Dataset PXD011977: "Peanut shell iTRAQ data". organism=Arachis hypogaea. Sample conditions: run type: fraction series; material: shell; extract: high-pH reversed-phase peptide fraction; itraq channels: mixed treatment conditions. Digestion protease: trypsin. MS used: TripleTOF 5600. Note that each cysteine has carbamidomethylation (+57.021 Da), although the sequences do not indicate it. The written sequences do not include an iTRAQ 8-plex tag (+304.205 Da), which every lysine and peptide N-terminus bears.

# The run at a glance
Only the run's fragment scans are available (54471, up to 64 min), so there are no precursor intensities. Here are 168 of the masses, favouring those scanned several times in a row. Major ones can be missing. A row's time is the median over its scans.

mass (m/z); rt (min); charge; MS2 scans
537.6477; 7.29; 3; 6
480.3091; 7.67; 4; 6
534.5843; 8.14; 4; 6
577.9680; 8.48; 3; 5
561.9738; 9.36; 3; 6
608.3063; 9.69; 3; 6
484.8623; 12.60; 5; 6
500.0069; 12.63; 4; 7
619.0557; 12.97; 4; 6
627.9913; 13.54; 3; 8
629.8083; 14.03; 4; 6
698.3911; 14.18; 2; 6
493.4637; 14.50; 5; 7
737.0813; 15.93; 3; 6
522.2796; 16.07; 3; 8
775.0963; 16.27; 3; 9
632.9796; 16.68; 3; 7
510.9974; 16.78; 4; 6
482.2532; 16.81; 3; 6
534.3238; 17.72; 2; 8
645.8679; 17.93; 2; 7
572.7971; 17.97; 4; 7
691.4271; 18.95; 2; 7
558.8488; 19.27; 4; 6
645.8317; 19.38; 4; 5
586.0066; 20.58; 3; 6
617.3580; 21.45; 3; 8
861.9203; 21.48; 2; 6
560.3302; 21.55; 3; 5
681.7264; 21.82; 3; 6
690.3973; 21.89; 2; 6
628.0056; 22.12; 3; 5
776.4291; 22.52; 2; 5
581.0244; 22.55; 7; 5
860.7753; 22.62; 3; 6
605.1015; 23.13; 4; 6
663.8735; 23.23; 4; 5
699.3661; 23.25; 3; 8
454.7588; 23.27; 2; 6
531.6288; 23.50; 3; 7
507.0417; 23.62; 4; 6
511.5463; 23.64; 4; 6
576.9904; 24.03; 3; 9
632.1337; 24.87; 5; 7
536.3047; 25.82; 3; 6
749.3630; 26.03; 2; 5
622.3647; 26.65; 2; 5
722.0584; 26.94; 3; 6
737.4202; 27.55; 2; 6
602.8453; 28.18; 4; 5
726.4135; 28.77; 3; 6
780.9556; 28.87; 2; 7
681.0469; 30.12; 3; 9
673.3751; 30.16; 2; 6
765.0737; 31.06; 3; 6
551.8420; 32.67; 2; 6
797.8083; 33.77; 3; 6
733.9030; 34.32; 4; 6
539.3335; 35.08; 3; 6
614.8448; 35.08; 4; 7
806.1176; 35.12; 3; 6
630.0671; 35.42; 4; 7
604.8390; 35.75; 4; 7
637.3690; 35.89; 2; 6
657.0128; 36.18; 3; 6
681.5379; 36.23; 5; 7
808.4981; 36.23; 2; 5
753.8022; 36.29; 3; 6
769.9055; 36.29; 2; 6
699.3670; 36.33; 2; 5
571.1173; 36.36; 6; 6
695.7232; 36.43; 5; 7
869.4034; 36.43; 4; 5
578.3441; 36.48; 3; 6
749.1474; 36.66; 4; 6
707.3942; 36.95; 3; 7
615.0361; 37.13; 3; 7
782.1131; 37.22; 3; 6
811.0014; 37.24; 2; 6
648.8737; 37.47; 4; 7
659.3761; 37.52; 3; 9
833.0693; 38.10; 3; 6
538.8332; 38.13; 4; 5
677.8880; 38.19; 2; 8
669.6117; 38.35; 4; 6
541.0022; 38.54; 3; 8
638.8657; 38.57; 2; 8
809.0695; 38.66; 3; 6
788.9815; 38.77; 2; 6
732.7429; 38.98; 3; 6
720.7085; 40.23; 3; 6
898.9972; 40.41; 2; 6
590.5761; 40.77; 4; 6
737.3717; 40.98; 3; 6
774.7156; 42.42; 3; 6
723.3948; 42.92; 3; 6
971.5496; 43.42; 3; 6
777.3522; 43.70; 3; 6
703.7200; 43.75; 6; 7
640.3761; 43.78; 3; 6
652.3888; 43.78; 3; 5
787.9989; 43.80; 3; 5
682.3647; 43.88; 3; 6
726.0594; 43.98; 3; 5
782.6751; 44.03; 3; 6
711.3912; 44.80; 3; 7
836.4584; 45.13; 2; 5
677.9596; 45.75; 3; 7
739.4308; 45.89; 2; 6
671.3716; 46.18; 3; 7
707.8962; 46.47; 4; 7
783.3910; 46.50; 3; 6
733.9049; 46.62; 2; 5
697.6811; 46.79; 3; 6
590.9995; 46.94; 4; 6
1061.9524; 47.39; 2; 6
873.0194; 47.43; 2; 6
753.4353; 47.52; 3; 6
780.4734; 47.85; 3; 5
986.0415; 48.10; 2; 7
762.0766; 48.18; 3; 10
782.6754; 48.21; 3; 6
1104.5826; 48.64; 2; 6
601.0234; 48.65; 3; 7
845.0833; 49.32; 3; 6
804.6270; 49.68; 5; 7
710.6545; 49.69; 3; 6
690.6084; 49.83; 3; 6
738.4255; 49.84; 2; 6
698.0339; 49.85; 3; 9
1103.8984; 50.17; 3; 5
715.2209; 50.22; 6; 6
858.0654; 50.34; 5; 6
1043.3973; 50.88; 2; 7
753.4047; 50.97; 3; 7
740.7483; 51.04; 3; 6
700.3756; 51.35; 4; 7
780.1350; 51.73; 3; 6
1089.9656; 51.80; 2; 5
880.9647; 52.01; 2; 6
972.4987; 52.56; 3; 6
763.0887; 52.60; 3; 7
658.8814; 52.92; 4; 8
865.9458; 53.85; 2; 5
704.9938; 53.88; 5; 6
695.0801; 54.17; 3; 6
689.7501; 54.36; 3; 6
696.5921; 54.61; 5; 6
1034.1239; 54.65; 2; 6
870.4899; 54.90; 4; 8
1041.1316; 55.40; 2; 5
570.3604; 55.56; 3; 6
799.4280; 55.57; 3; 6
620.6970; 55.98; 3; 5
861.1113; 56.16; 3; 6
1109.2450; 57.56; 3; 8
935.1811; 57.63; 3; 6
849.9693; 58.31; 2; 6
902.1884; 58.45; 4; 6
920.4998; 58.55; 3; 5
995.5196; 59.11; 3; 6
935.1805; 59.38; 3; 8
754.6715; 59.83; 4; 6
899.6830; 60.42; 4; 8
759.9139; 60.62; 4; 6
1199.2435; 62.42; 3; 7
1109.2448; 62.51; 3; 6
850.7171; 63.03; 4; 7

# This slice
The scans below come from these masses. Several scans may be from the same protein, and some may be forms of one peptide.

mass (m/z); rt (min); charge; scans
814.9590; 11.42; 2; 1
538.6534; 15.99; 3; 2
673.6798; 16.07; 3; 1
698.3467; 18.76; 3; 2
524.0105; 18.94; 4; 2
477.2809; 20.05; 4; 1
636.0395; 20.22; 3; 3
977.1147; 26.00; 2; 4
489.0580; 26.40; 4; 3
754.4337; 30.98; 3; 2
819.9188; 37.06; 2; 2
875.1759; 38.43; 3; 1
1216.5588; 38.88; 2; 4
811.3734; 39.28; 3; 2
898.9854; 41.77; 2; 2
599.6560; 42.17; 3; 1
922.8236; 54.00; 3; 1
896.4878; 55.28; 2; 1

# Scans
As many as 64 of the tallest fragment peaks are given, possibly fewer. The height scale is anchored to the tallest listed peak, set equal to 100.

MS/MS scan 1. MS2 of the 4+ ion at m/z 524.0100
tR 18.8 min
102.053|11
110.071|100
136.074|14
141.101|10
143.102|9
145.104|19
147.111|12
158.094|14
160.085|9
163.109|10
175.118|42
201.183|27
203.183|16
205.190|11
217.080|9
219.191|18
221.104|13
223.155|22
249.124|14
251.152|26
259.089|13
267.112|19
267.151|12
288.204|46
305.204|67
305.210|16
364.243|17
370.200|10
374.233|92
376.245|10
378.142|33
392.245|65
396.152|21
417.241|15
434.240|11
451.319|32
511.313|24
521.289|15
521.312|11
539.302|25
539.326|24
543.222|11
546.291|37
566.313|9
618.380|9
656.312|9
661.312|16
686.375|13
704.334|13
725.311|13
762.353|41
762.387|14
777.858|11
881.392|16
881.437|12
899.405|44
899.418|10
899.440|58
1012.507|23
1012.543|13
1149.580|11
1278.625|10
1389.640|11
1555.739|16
Call: SFFEEHLHTDEEIR
Est. probability: 0.99
Assignments: H immonium at 110.071; y1-NH3 at 158.094; y1 at 175.118; y2 at 288.204; cleaved tag at 305.210; a1 at 364.243; int. EEH-H2O at 378.142; b1 at 392.245; int. EEH at 396.152; y3 at 417.241; a2 at 511.313; b2-H2O at 521.312; int. FEEH at 543.222; y4 at 546.291; y5 at 661.312; b3 at 686.375; y11^2 at 704.334; y6 at 762.353; y12^2 at 777.858; y7 at 899.418; y8 at 1012.507; y9 at 1149.580; y10 at 1278.625; y11-H2O at 1389.640

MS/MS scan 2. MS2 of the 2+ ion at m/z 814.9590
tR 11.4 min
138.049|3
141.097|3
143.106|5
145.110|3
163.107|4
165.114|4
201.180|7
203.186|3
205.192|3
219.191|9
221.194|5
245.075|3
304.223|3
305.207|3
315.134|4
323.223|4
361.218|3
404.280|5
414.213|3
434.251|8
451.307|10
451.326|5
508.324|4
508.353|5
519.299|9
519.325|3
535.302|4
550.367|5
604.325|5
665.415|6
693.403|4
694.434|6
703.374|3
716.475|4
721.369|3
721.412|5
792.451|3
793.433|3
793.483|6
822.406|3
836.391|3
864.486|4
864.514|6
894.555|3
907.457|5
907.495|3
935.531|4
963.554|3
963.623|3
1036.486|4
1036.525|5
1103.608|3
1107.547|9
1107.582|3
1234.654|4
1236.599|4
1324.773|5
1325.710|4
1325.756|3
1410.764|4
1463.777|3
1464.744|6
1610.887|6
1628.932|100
Call: VDSESISVGK
Est. probability: 0.90
Assignments: b1 at 404.280; y1 at 451.326; b2 at 519.299; y9-H2O^2 at 604.325; y4 at 694.434; b5 at 822.406; y6 at 894.555; b8-H2O at 1103.608; parent at 1628.932

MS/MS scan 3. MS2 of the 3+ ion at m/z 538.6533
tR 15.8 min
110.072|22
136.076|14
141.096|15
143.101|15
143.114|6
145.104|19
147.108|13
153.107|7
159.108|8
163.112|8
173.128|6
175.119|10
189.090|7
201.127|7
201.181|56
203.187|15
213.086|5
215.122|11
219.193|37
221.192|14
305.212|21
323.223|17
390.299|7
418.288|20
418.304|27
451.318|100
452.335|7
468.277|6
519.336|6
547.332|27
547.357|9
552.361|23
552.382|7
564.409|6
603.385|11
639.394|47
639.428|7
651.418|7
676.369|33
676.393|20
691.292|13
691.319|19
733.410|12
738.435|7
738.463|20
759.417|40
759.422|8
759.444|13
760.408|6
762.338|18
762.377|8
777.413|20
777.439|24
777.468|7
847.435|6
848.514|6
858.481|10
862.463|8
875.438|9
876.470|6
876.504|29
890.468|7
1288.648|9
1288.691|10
Call: LEETVVSTK
Est. probability: 0.99
Assignments: cleaved tag at 305.212; a1 at 390.299; b1 at 418.304; y1 at 451.318; a2 at 519.336; b2 at 547.332; y2 at 552.361; y3 at 639.394; b3 at 676.393; y4 at 738.463; b4-H2O at 759.417; b4 at 777.439; b5-H2O at 858.481; b5 at 876.504

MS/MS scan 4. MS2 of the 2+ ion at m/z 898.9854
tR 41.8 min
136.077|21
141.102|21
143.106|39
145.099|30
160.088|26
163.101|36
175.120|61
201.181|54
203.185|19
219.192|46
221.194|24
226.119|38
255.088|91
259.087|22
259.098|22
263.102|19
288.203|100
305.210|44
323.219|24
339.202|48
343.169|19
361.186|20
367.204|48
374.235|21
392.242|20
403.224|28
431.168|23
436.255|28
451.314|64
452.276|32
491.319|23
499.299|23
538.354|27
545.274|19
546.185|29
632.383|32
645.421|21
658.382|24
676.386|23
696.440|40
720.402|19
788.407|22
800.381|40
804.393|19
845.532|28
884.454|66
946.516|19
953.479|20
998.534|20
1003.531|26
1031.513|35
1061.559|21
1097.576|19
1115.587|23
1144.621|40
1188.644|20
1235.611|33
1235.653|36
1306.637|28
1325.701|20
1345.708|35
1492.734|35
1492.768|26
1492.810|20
Call: SVFGSEVELPWSR
Est. probability: 0.65
Other candidates: none of these (0.35)
Assignments: y1 at 175.120; cleaved tag at 305.210; b1 at 392.242; b2 at 491.319; y4 at 545.274; y11 at 1306.637

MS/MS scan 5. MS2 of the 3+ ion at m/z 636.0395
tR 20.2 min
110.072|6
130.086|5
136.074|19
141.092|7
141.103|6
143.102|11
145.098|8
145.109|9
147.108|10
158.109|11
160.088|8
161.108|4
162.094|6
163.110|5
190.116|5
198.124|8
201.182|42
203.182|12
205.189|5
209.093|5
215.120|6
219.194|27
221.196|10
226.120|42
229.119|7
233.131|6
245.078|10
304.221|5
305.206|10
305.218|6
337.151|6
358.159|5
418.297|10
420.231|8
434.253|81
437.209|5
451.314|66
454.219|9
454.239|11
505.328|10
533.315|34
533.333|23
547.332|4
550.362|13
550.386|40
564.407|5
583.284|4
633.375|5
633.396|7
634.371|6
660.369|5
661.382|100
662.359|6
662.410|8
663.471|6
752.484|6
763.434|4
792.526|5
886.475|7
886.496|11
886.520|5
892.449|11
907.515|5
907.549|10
Call: EVQPQIDEIVK
Est. probability: 0.99
Assignments: int. QP-CO at 198.124; int. QP at 226.120; int. ID at 229.119; int. DE at 245.078; int. IDE at 358.159; b1 at 434.253; y1 at 451.314; a2 at 505.328; b2 at 533.315; y2 at 550.386; a3 at 633.396; b3 at 661.382; y3 at 663.471; y4 at 792.526; b5 at 886.496; y5 at 907.549

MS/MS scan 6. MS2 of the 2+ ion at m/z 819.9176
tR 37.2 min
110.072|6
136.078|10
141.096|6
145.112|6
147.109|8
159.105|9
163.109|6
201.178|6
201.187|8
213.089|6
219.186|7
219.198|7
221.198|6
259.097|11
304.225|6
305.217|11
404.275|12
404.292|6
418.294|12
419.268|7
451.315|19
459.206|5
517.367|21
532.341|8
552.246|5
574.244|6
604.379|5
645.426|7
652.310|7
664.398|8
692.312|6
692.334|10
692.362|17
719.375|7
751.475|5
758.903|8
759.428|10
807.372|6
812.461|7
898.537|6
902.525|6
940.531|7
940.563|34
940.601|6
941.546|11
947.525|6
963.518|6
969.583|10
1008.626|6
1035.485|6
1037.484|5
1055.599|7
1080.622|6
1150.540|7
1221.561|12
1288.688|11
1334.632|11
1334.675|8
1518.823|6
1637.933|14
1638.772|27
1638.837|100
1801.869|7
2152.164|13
Call: LADDIN(+0.98)GMISER
Est. probability: 0.60
Other candidates: none of these (0.40)
Assignments: b1 at 418.294; y6 at 692.334; b4 at 719.375; y7 at 807.372; y9 at 1035.485; y11 at 1221.561; parent at 1638.837

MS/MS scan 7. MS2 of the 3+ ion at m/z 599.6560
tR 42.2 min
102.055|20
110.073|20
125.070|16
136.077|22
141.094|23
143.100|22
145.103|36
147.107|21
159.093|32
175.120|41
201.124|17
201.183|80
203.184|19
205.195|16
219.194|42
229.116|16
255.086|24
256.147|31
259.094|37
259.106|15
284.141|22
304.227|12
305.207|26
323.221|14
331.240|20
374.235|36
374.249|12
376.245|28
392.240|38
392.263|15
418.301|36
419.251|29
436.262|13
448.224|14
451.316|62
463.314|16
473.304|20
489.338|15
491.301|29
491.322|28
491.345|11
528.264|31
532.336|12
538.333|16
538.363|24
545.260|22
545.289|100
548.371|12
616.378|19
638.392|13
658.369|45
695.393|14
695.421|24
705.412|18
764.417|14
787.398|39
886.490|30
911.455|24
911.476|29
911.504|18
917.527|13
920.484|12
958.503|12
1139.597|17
Call: SVFGSEVELPWSR
Est. probability: 0.99
Assignments: E immonium at 102.055; W immonium at 159.093; y1 at 175.120; b1 at 392.240; y3 at 448.224; a2 at 463.314; b2-H2O at 473.304; b2 at 491.322; y4-NH3 at 528.264; y4 at 545.289; b3 at 638.392; y5 at 658.369; b4 at 695.393; b5-H2O at 764.417; y6 at 787.398; y7 at 886.490; b6 at 911.476; b8 at 1139.597

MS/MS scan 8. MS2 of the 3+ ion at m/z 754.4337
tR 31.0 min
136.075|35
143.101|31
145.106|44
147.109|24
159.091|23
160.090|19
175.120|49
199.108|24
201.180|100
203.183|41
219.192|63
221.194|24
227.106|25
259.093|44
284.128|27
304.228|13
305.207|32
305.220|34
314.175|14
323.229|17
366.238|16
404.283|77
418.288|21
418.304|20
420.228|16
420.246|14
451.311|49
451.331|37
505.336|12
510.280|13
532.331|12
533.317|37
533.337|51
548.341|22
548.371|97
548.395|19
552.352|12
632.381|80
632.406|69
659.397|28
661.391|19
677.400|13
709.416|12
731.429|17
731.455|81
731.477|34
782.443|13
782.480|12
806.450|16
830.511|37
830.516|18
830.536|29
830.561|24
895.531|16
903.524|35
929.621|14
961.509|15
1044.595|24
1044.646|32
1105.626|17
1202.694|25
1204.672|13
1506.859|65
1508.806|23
Call: VEVVVVDVSAGPEEPK
Est. probability: 0.99
Assignments: b1 at 404.283; y1 at 451.311; a2 at 505.336; b2 at 533.317; y2 at 548.371; b3 at 632.381; y3-H2O at 659.397; y3 at 677.400; b4 at 731.455; y4 at 806.450; b5 at 830.536; y5 at 903.524

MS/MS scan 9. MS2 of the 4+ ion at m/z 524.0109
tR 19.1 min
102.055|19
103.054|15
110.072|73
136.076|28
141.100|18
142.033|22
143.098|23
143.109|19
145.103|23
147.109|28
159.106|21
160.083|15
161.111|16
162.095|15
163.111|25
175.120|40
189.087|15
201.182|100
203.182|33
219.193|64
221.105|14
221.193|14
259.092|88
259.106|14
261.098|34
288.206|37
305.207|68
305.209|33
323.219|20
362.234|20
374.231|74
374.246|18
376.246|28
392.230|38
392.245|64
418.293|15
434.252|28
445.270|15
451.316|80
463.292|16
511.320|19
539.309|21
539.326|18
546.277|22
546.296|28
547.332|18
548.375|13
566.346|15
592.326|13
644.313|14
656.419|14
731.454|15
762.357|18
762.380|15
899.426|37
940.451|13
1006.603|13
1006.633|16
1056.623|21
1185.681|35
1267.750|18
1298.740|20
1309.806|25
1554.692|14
Same precursor as scan 1 and at about the same time. Shared peaks include scan 1's b1, y1, y2, y4, y6 and y7.
Call: SFFEEHLHTDEEIR
Est. probability: 0.99
Assignments: E immonium at 102.055; H immonium at 110.072; y1 at 175.120; y2 at 288.206; b1 at 392.245; a2 at 511.320; b2 at 539.309; y4 at 546.296; y6 at 762.357; y7 at 899.426; y12 at 1554.692

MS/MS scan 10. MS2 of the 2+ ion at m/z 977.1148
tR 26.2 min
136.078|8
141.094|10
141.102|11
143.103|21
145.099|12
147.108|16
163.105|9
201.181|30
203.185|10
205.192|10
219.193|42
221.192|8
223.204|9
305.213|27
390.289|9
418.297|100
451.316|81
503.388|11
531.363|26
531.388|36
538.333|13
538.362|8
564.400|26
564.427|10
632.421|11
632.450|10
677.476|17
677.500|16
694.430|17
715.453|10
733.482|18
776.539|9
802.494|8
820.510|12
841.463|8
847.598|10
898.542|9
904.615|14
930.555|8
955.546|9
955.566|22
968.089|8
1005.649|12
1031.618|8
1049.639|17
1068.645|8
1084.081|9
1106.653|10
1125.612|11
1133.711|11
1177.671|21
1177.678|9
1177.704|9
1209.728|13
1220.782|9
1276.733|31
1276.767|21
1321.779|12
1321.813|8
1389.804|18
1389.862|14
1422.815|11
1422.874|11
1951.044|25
Call: ILTTSQTGAVIIK
Est. probability: 0.99
Assignments: cleaved tag at 305.213; b1 at 418.297; y1 at 451.316; a2 at 503.388; b2 at 531.388; y2 at 564.400; b3 at 632.421; y3 at 677.476; b4-H2O at 715.453; b4 at 733.482; y4 at 776.539; b5-H2O at 802.494; b5 at 820.510; y5 at 847.598; y6 at 904.615; b6-H2O at 930.555; y7 at 1005.649; b7-H2O at 1031.618; b8 at 1106.653; y8 at 1133.711; b9 at 1177.671; b10 at 1276.733; y10 at 1321.813; b11 at 1389.804; y11 at 1422.874

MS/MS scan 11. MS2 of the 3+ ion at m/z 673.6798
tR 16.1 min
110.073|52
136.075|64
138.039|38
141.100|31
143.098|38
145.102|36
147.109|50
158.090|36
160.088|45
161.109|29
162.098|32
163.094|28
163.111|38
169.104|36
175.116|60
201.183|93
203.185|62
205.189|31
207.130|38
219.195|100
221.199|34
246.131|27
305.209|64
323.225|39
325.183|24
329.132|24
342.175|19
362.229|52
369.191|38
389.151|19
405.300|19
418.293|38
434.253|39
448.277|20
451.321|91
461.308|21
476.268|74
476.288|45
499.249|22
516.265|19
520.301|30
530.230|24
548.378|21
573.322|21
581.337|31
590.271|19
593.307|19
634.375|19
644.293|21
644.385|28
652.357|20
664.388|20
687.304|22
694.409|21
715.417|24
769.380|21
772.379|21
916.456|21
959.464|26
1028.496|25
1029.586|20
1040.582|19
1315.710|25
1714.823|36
Call: GNPAAVCLLDEERDR
Est. probability: 0.90
Assignments: y1-NH3 at 158.090; y1 at 175.116; cleaved tag at 305.209; b1 at 362.229; a2 at 448.277; b2 at 476.268; b3 at 573.322; y10-NH3^2 at 644.293; y5-NH3 at 687.304; y13^2 at 772.379; y8-NH3 at 1028.496; b10 at 1315.710

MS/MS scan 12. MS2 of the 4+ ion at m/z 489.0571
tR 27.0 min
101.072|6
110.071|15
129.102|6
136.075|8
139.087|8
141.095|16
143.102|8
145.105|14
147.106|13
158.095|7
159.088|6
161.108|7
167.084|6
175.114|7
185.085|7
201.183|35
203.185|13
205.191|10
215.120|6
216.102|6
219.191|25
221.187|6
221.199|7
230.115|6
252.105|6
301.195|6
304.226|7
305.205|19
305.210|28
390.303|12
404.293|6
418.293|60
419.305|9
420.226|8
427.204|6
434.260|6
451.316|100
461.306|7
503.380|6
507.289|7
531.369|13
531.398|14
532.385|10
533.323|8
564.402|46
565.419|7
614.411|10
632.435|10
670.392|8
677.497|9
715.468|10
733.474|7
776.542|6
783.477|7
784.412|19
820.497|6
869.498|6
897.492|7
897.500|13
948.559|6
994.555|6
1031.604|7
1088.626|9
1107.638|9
Same neutral mass as scan 10, at another charge. Shared peaks include that scan's b1, b3, b4, b5, y1, y2 and y4.
Call: ILTTSQTGAVIIK
Est. probability: 0.99
Assignments: cleaved tag at 305.210; a1 at 390.303; b1 at 418.293; y1 at 451.316; a2 at 503.380; b2 at 531.369; y2 at 564.402; b3-H2O at 614.411; b3 at 632.435; y3 at 677.497; b4-H2O at 715.468; b4 at 733.474; y4 at 776.542; b5 at 820.497; b6 at 948.559; b7-H2O at 1031.604; b8-H2O at 1088.626

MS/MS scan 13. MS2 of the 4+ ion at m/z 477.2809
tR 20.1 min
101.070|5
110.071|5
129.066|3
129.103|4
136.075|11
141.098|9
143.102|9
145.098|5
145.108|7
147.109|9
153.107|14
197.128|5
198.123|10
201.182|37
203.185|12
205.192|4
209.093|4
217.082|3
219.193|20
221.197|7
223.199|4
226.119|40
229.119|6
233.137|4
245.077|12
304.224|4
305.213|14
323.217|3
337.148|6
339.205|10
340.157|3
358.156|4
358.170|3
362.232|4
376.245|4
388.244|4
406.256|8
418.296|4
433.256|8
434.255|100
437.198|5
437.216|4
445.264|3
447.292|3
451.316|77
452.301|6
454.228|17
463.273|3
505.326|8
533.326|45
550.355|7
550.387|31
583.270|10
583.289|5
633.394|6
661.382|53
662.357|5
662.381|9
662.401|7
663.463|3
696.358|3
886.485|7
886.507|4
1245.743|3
Same neutral mass as scan 5, at another charge and at about the same time. The peaks in common include scan 5's b1, b2, b3, b5, y1, y2 and y3.
Call: EVQPQIDEIVK
Est. probability: 0.99
Assignments: Q immonium at 101.070; int. QP-CO at 198.123; int. DE-CO at 217.082; int. QP at 226.119; int. ID at 229.119; int. DE at 245.077; cleaved tag at 305.213; int. PQI at 339.205; y4-NH3^2 at 388.244; a1 at 406.256; b1 at 434.255; y5-H2O^2 at 445.264; y1 at 451.316; int. PQID at 454.228; a2 at 505.326; b2 at 533.326; y2 at 550.387; int. PQIDE at 583.270; a3 at 633.394; b3 at 661.382; b3 M+1 at 662.381; y3 at 663.463; int. PQIDEI at 696.358; b5 at 886.485; y8 at 1245.743

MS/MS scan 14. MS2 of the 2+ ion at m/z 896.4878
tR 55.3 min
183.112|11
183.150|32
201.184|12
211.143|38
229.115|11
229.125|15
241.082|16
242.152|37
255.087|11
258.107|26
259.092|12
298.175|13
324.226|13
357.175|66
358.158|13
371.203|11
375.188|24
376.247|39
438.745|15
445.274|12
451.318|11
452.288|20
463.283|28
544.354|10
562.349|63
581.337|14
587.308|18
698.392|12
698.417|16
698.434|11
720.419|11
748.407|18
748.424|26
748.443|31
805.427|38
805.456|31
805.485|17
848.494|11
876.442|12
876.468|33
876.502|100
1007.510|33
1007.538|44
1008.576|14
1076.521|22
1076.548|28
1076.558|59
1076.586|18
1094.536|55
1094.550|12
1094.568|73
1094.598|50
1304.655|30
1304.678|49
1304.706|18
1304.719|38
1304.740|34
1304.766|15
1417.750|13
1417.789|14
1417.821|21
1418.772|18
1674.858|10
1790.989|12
Call: ASVWGAMSPIIQEV
Est. probability: 0.99
Assignments: y2-H2O at 229.115; int. SPI at 298.175; y3-H2O at 357.175; y3-NH3 at 358.158; y3 at 375.188; b1 at 376.247; b2-H2O at 445.274; int. PIIQ at 452.288; b2 at 463.283; b3 at 562.349; y6 at 698.417; b4 at 748.424; b5 at 805.456; a6 at 848.494; b6 at 876.502; b7 at 1007.538; b8-H2O at 1076.548; b8 at 1094.568; b10 at 1304.706; b11 at 1417.789; b13 at 1674.858

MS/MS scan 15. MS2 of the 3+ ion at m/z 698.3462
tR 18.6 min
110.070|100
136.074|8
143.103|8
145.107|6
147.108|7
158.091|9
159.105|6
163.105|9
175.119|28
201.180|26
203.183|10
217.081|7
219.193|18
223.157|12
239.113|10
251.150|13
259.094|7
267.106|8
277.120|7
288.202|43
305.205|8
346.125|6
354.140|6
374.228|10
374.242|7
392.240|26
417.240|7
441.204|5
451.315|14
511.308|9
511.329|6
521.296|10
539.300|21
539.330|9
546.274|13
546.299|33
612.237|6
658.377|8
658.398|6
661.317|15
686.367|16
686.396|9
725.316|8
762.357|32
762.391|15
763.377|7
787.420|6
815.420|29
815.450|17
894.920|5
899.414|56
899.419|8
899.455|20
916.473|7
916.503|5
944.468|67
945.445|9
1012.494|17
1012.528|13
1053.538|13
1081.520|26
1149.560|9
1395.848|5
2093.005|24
Same neutral mass as scan 9, in a different charge state. Recurring here: scan 9's b1, y1, y2, y4, y6 and y7.
Call: SFFEEHLHTDEEIR
Est. probability: 0.99
Assignments: H immonium at 110.070; y1-NH3 at 158.091; y1 at 175.119; int. TD at 217.081; int. HL-CO at 223.157; int. HT at 239.113; int. HL at 251.150; int. EH at 267.106; int. FE at 277.120; y2 at 288.202; int. TDE at 346.125; int. HTD at 354.140; b1 at 392.240; y3 at 417.240; y7-H2O^2 at 441.204; b2-H2O at 521.296; y4 at 546.299; a3 at 658.377; y5 at 661.317; y6 at 762.357; b4 at 815.420; y7 at 899.419; a5 at 916.473; b5 at 944.468; y8 at 1012.494; b6 at 1081.520; y9 at 1149.560; parent at 2093.005

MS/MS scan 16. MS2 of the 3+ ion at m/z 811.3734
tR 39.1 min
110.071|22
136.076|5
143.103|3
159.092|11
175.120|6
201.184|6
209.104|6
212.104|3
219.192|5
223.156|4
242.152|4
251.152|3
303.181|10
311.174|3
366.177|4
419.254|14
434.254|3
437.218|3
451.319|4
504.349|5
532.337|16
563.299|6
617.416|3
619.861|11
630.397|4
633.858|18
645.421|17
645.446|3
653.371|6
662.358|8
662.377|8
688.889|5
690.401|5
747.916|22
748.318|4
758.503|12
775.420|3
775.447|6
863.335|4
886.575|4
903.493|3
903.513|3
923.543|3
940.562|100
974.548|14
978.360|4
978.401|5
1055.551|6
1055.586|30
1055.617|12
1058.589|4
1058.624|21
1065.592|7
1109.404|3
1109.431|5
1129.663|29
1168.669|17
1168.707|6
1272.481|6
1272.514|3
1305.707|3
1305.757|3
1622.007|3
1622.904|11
Call: EEVIQAWYMDDSNEDQR
Est. probability: 0.99
Assignments: Y immonium at 136.076; W immonium at 159.092; y1 at 175.120; y2 at 303.181; b1 at 434.254; b2 at 563.299; b3 at 662.358; y6 at 748.318; b4 at 775.447; y7 at 863.335; b5 at 903.513; b6 at 974.548; y8 at 978.360; y9 at 1109.404; y10 at 1272.481
Another precursor seems to contribute: NLILQGDAHIDPNVLQLTR, 3+, precursor 812.13. Ions: b2 at 532.337; b3 at 645.421; b4 at 758.503; y9 at 1055.586; y10 at 1168.669

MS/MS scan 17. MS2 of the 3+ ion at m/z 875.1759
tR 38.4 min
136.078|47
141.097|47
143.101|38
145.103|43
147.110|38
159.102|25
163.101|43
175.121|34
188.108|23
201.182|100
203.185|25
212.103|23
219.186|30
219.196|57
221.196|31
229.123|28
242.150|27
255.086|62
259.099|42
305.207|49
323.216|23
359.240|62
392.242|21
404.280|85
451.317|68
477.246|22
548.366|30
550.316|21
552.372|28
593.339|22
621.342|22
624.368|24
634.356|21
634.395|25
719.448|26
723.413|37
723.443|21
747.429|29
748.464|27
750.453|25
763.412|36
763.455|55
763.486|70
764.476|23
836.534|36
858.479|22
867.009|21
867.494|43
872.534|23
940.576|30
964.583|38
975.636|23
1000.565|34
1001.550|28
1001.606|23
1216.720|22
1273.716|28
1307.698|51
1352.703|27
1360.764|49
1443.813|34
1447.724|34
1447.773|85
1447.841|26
Call: VGYVIQGNN(+0.98)GVAGIVLPNTK at M+1
Est. probability: 0.60
Other candidates: none of these (0.40)
Assignments: Y immonium at 136.078; b1 at 404.280; y1 at 451.317; y2 at 552.372; b3 at 624.368; b4 at 723.443; y4 at 763.455; b5 at 836.534; b6 at 964.583; y6 at 975.636; b10 at 1307.698

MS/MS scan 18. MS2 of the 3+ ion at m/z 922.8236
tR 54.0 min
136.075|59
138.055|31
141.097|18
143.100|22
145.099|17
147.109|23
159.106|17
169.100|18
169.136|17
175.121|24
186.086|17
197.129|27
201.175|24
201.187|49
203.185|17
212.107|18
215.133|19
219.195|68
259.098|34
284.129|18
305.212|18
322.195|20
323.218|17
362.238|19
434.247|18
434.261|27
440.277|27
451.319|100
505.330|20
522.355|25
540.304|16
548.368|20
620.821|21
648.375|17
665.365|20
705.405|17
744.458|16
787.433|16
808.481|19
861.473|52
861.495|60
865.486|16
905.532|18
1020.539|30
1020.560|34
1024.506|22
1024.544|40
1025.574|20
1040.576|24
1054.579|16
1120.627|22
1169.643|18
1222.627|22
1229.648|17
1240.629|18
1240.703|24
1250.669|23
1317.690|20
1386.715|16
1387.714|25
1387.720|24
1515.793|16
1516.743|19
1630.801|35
Call: ELTGTVDVMSSISSLGDTFAK
Est. probability: 0.60
Other candidates: none of these (0.40)
Assignments: cleaved tag at 305.212; y5-H2O^2 at 434.247; b1 at 434.261; y1 at 451.319; y2-NH3 at 505.330; y2 at 522.355; b3 at 648.375; b4 at 705.405; b6 at 905.532; b7 at 1020.560; y9 at 1229.648; b9 at 1250.669; y13-NH3 at 1630.801

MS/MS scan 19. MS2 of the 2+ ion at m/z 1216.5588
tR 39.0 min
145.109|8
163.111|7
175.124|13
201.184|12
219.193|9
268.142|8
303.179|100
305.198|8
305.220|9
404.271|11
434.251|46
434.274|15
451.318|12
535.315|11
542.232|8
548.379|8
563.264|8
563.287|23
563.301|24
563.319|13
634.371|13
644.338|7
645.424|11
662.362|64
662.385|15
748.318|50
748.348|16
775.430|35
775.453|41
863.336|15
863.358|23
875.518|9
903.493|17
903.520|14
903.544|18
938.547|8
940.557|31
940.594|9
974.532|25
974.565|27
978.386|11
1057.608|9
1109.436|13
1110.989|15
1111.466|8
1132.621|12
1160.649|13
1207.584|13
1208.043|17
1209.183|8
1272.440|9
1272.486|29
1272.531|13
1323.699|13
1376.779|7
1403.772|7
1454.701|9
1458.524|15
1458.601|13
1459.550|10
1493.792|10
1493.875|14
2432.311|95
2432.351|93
Same neutral mass as scan 16, in a different charge state and at about the same time. The peaks in common include that scan's b2, b3, b4, b5, b6, y2, y6 and y10.
Call: EEVIQAWYMDDSNEDQR
Est. probability: 0.99
Assignments: y2 at 303.179; b1 at 434.251; a2 at 535.315; b2 at 563.301; a3 at 634.371; b3 at 662.362; y6 at 748.318; b4 at 775.453; y7 at 863.358; a5 at 875.518; b5 at 903.520; b6 at 974.532; y8 at 978.386; y9 at 1109.436; b7 at 1160.649; parent-NH3^2 at 1208.043; y10 at 1272.486; b8 at 1323.699; b9 at 1454.701

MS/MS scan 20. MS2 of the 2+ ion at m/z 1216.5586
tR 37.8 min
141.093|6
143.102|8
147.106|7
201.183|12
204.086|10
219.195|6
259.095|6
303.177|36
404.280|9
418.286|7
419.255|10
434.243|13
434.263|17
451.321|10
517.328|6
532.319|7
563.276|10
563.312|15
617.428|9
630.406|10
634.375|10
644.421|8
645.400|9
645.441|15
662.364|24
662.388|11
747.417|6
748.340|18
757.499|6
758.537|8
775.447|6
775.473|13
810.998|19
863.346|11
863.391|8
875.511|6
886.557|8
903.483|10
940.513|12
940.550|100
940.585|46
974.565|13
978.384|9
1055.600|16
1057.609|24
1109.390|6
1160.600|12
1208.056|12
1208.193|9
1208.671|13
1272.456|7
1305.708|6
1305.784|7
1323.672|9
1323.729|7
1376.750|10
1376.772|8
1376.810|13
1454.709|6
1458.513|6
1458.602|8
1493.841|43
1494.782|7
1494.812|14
The same precursor as scan 19. Recurring here: that scan's b3, b4, b8, b9, y2, y7 and y8.
Call: EEVIQAWYMDDSNEDQR
Est. probability: 0.99
Assignments: y2 at 303.177; b1 at 434.263; a3 at 634.375; b3 at 662.364; b4 at 775.447; y7 at 863.346; b6 at 974.565; y8 at 978.384; parent-NH3^2 at 1208.056; y10 at 1272.456; b8 at 1323.672; b9 at 1454.709

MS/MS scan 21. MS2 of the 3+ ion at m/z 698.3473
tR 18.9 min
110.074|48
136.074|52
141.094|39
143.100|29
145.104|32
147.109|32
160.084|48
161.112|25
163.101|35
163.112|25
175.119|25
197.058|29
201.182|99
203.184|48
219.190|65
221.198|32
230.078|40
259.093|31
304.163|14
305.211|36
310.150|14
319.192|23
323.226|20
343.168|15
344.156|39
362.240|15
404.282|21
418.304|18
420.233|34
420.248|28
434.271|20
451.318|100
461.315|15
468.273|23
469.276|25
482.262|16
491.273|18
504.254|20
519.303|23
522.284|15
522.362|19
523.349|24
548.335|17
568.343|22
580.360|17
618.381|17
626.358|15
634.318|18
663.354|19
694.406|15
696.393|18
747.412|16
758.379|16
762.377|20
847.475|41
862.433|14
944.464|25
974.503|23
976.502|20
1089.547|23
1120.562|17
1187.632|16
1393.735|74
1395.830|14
Call: SFFEEHLHTDEEIR
Est. probability: 0.60
Other candidates: none of these (0.40)
Assignments: y1 at 175.119; cleaved tag at 305.211; y6 at 762.377; b5 at 944.464

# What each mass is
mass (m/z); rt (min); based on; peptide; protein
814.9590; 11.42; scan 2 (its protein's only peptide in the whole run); VDSESISVGK; Mannosyl-oligosaccharide glucosidase (A0A444ZS71) (rests on one peptide)
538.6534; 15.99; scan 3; LEETVVSTK; t-SNARE coiled-coil homology domain-containing protein (A0A445EWR8)
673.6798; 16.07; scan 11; GNPAAVCLLDEERDR; Isomerase (A0A444YGX7)
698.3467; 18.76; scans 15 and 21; SFFEEHLHTDEEIR; Acireductone dioxygenase (A0A444XVW9)
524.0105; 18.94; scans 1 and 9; SFFEEHLHTDEEIR; Acireductone dioxygenase (A0A444XVW9)
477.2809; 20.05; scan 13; EVQPQIDEIVK; Isomerase (A0A444YGX7)
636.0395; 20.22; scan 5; EVQPQIDEIVK; Isomerase (A0A444YGX7)
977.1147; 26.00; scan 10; ILTTSQTGAVIIK; Cupin type-1 domain-containing protein (A0A445DN63)
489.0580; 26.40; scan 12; ILTTSQTGAVIIK; Cupin type-1 domain-containing protein (A0A445DN63)
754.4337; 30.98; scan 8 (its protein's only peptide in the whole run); VEVVVVDVSAGPEEPK; Uncharacterized protein (A0A445EXA4) (rests on one peptide)
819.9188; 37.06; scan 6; LADDIN(+0.98)GMISER (uncertain); t-SNARE coiled-coil homology domain-containing protein (A0A445EWR8), if the peptide is right
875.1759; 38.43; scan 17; VGYVIQGNN(+0.98)GVAGIVLPNTK at M+1 (uncertain); Cupin type-1 domain-containing protein (A0A445DN63), if the peptide is right
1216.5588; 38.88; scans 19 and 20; EEVIQAWYMDDSNEDQR; Acireductone dioxygenase (A0A444XVW9)
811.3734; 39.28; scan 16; EEVIQAWYMDDSNEDQR; Acireductone dioxygenase (A0A444XVW9)
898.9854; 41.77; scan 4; SVFGSEVELPWSR (uncertain); Conserved oligomeric Golgi complex subunit 1 (A0A445BGF8), if the peptide is right
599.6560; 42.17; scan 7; SVFGSEVELPWSR; Conserved oligomeric Golgi complex subunit 1 (A0A445BGF8)
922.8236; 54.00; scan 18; ELTGTVDVMSSISSLGDTFAK (uncertain); Conserved oligomeric Golgi complex subunit 1 (A0A445BGF8), if the peptide is right
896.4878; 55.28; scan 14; ASVWGAMSPIIQEV; Cupin type-1 domain-containing protein (A0A445DN63)

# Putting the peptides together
- Scans 1, 9, 15, 16, 19 and 20: 2 peptides of Acireductone dioxygenase (Ahy_B09g100162, A0A444XVW9). These scans cover residues 424-440 and 508-521 of its 614 residues. Scan 21 may belong here too.
- Scans 5, 11 and 13: 2 peptides of Isomerase (Ahy_B06g079995, A0A444YGX7). These scans cover residues 97-111 and 258-268 of its 364 residues.
- Scans 10, 12 and 14: 2 peptides of Cupin type-1 domain-containing protein (Ahy_A03g010686, A0A445DN63). These scans cover residues 216-228 and 376-389 of its 416 residues. Scan 17 may belong here too.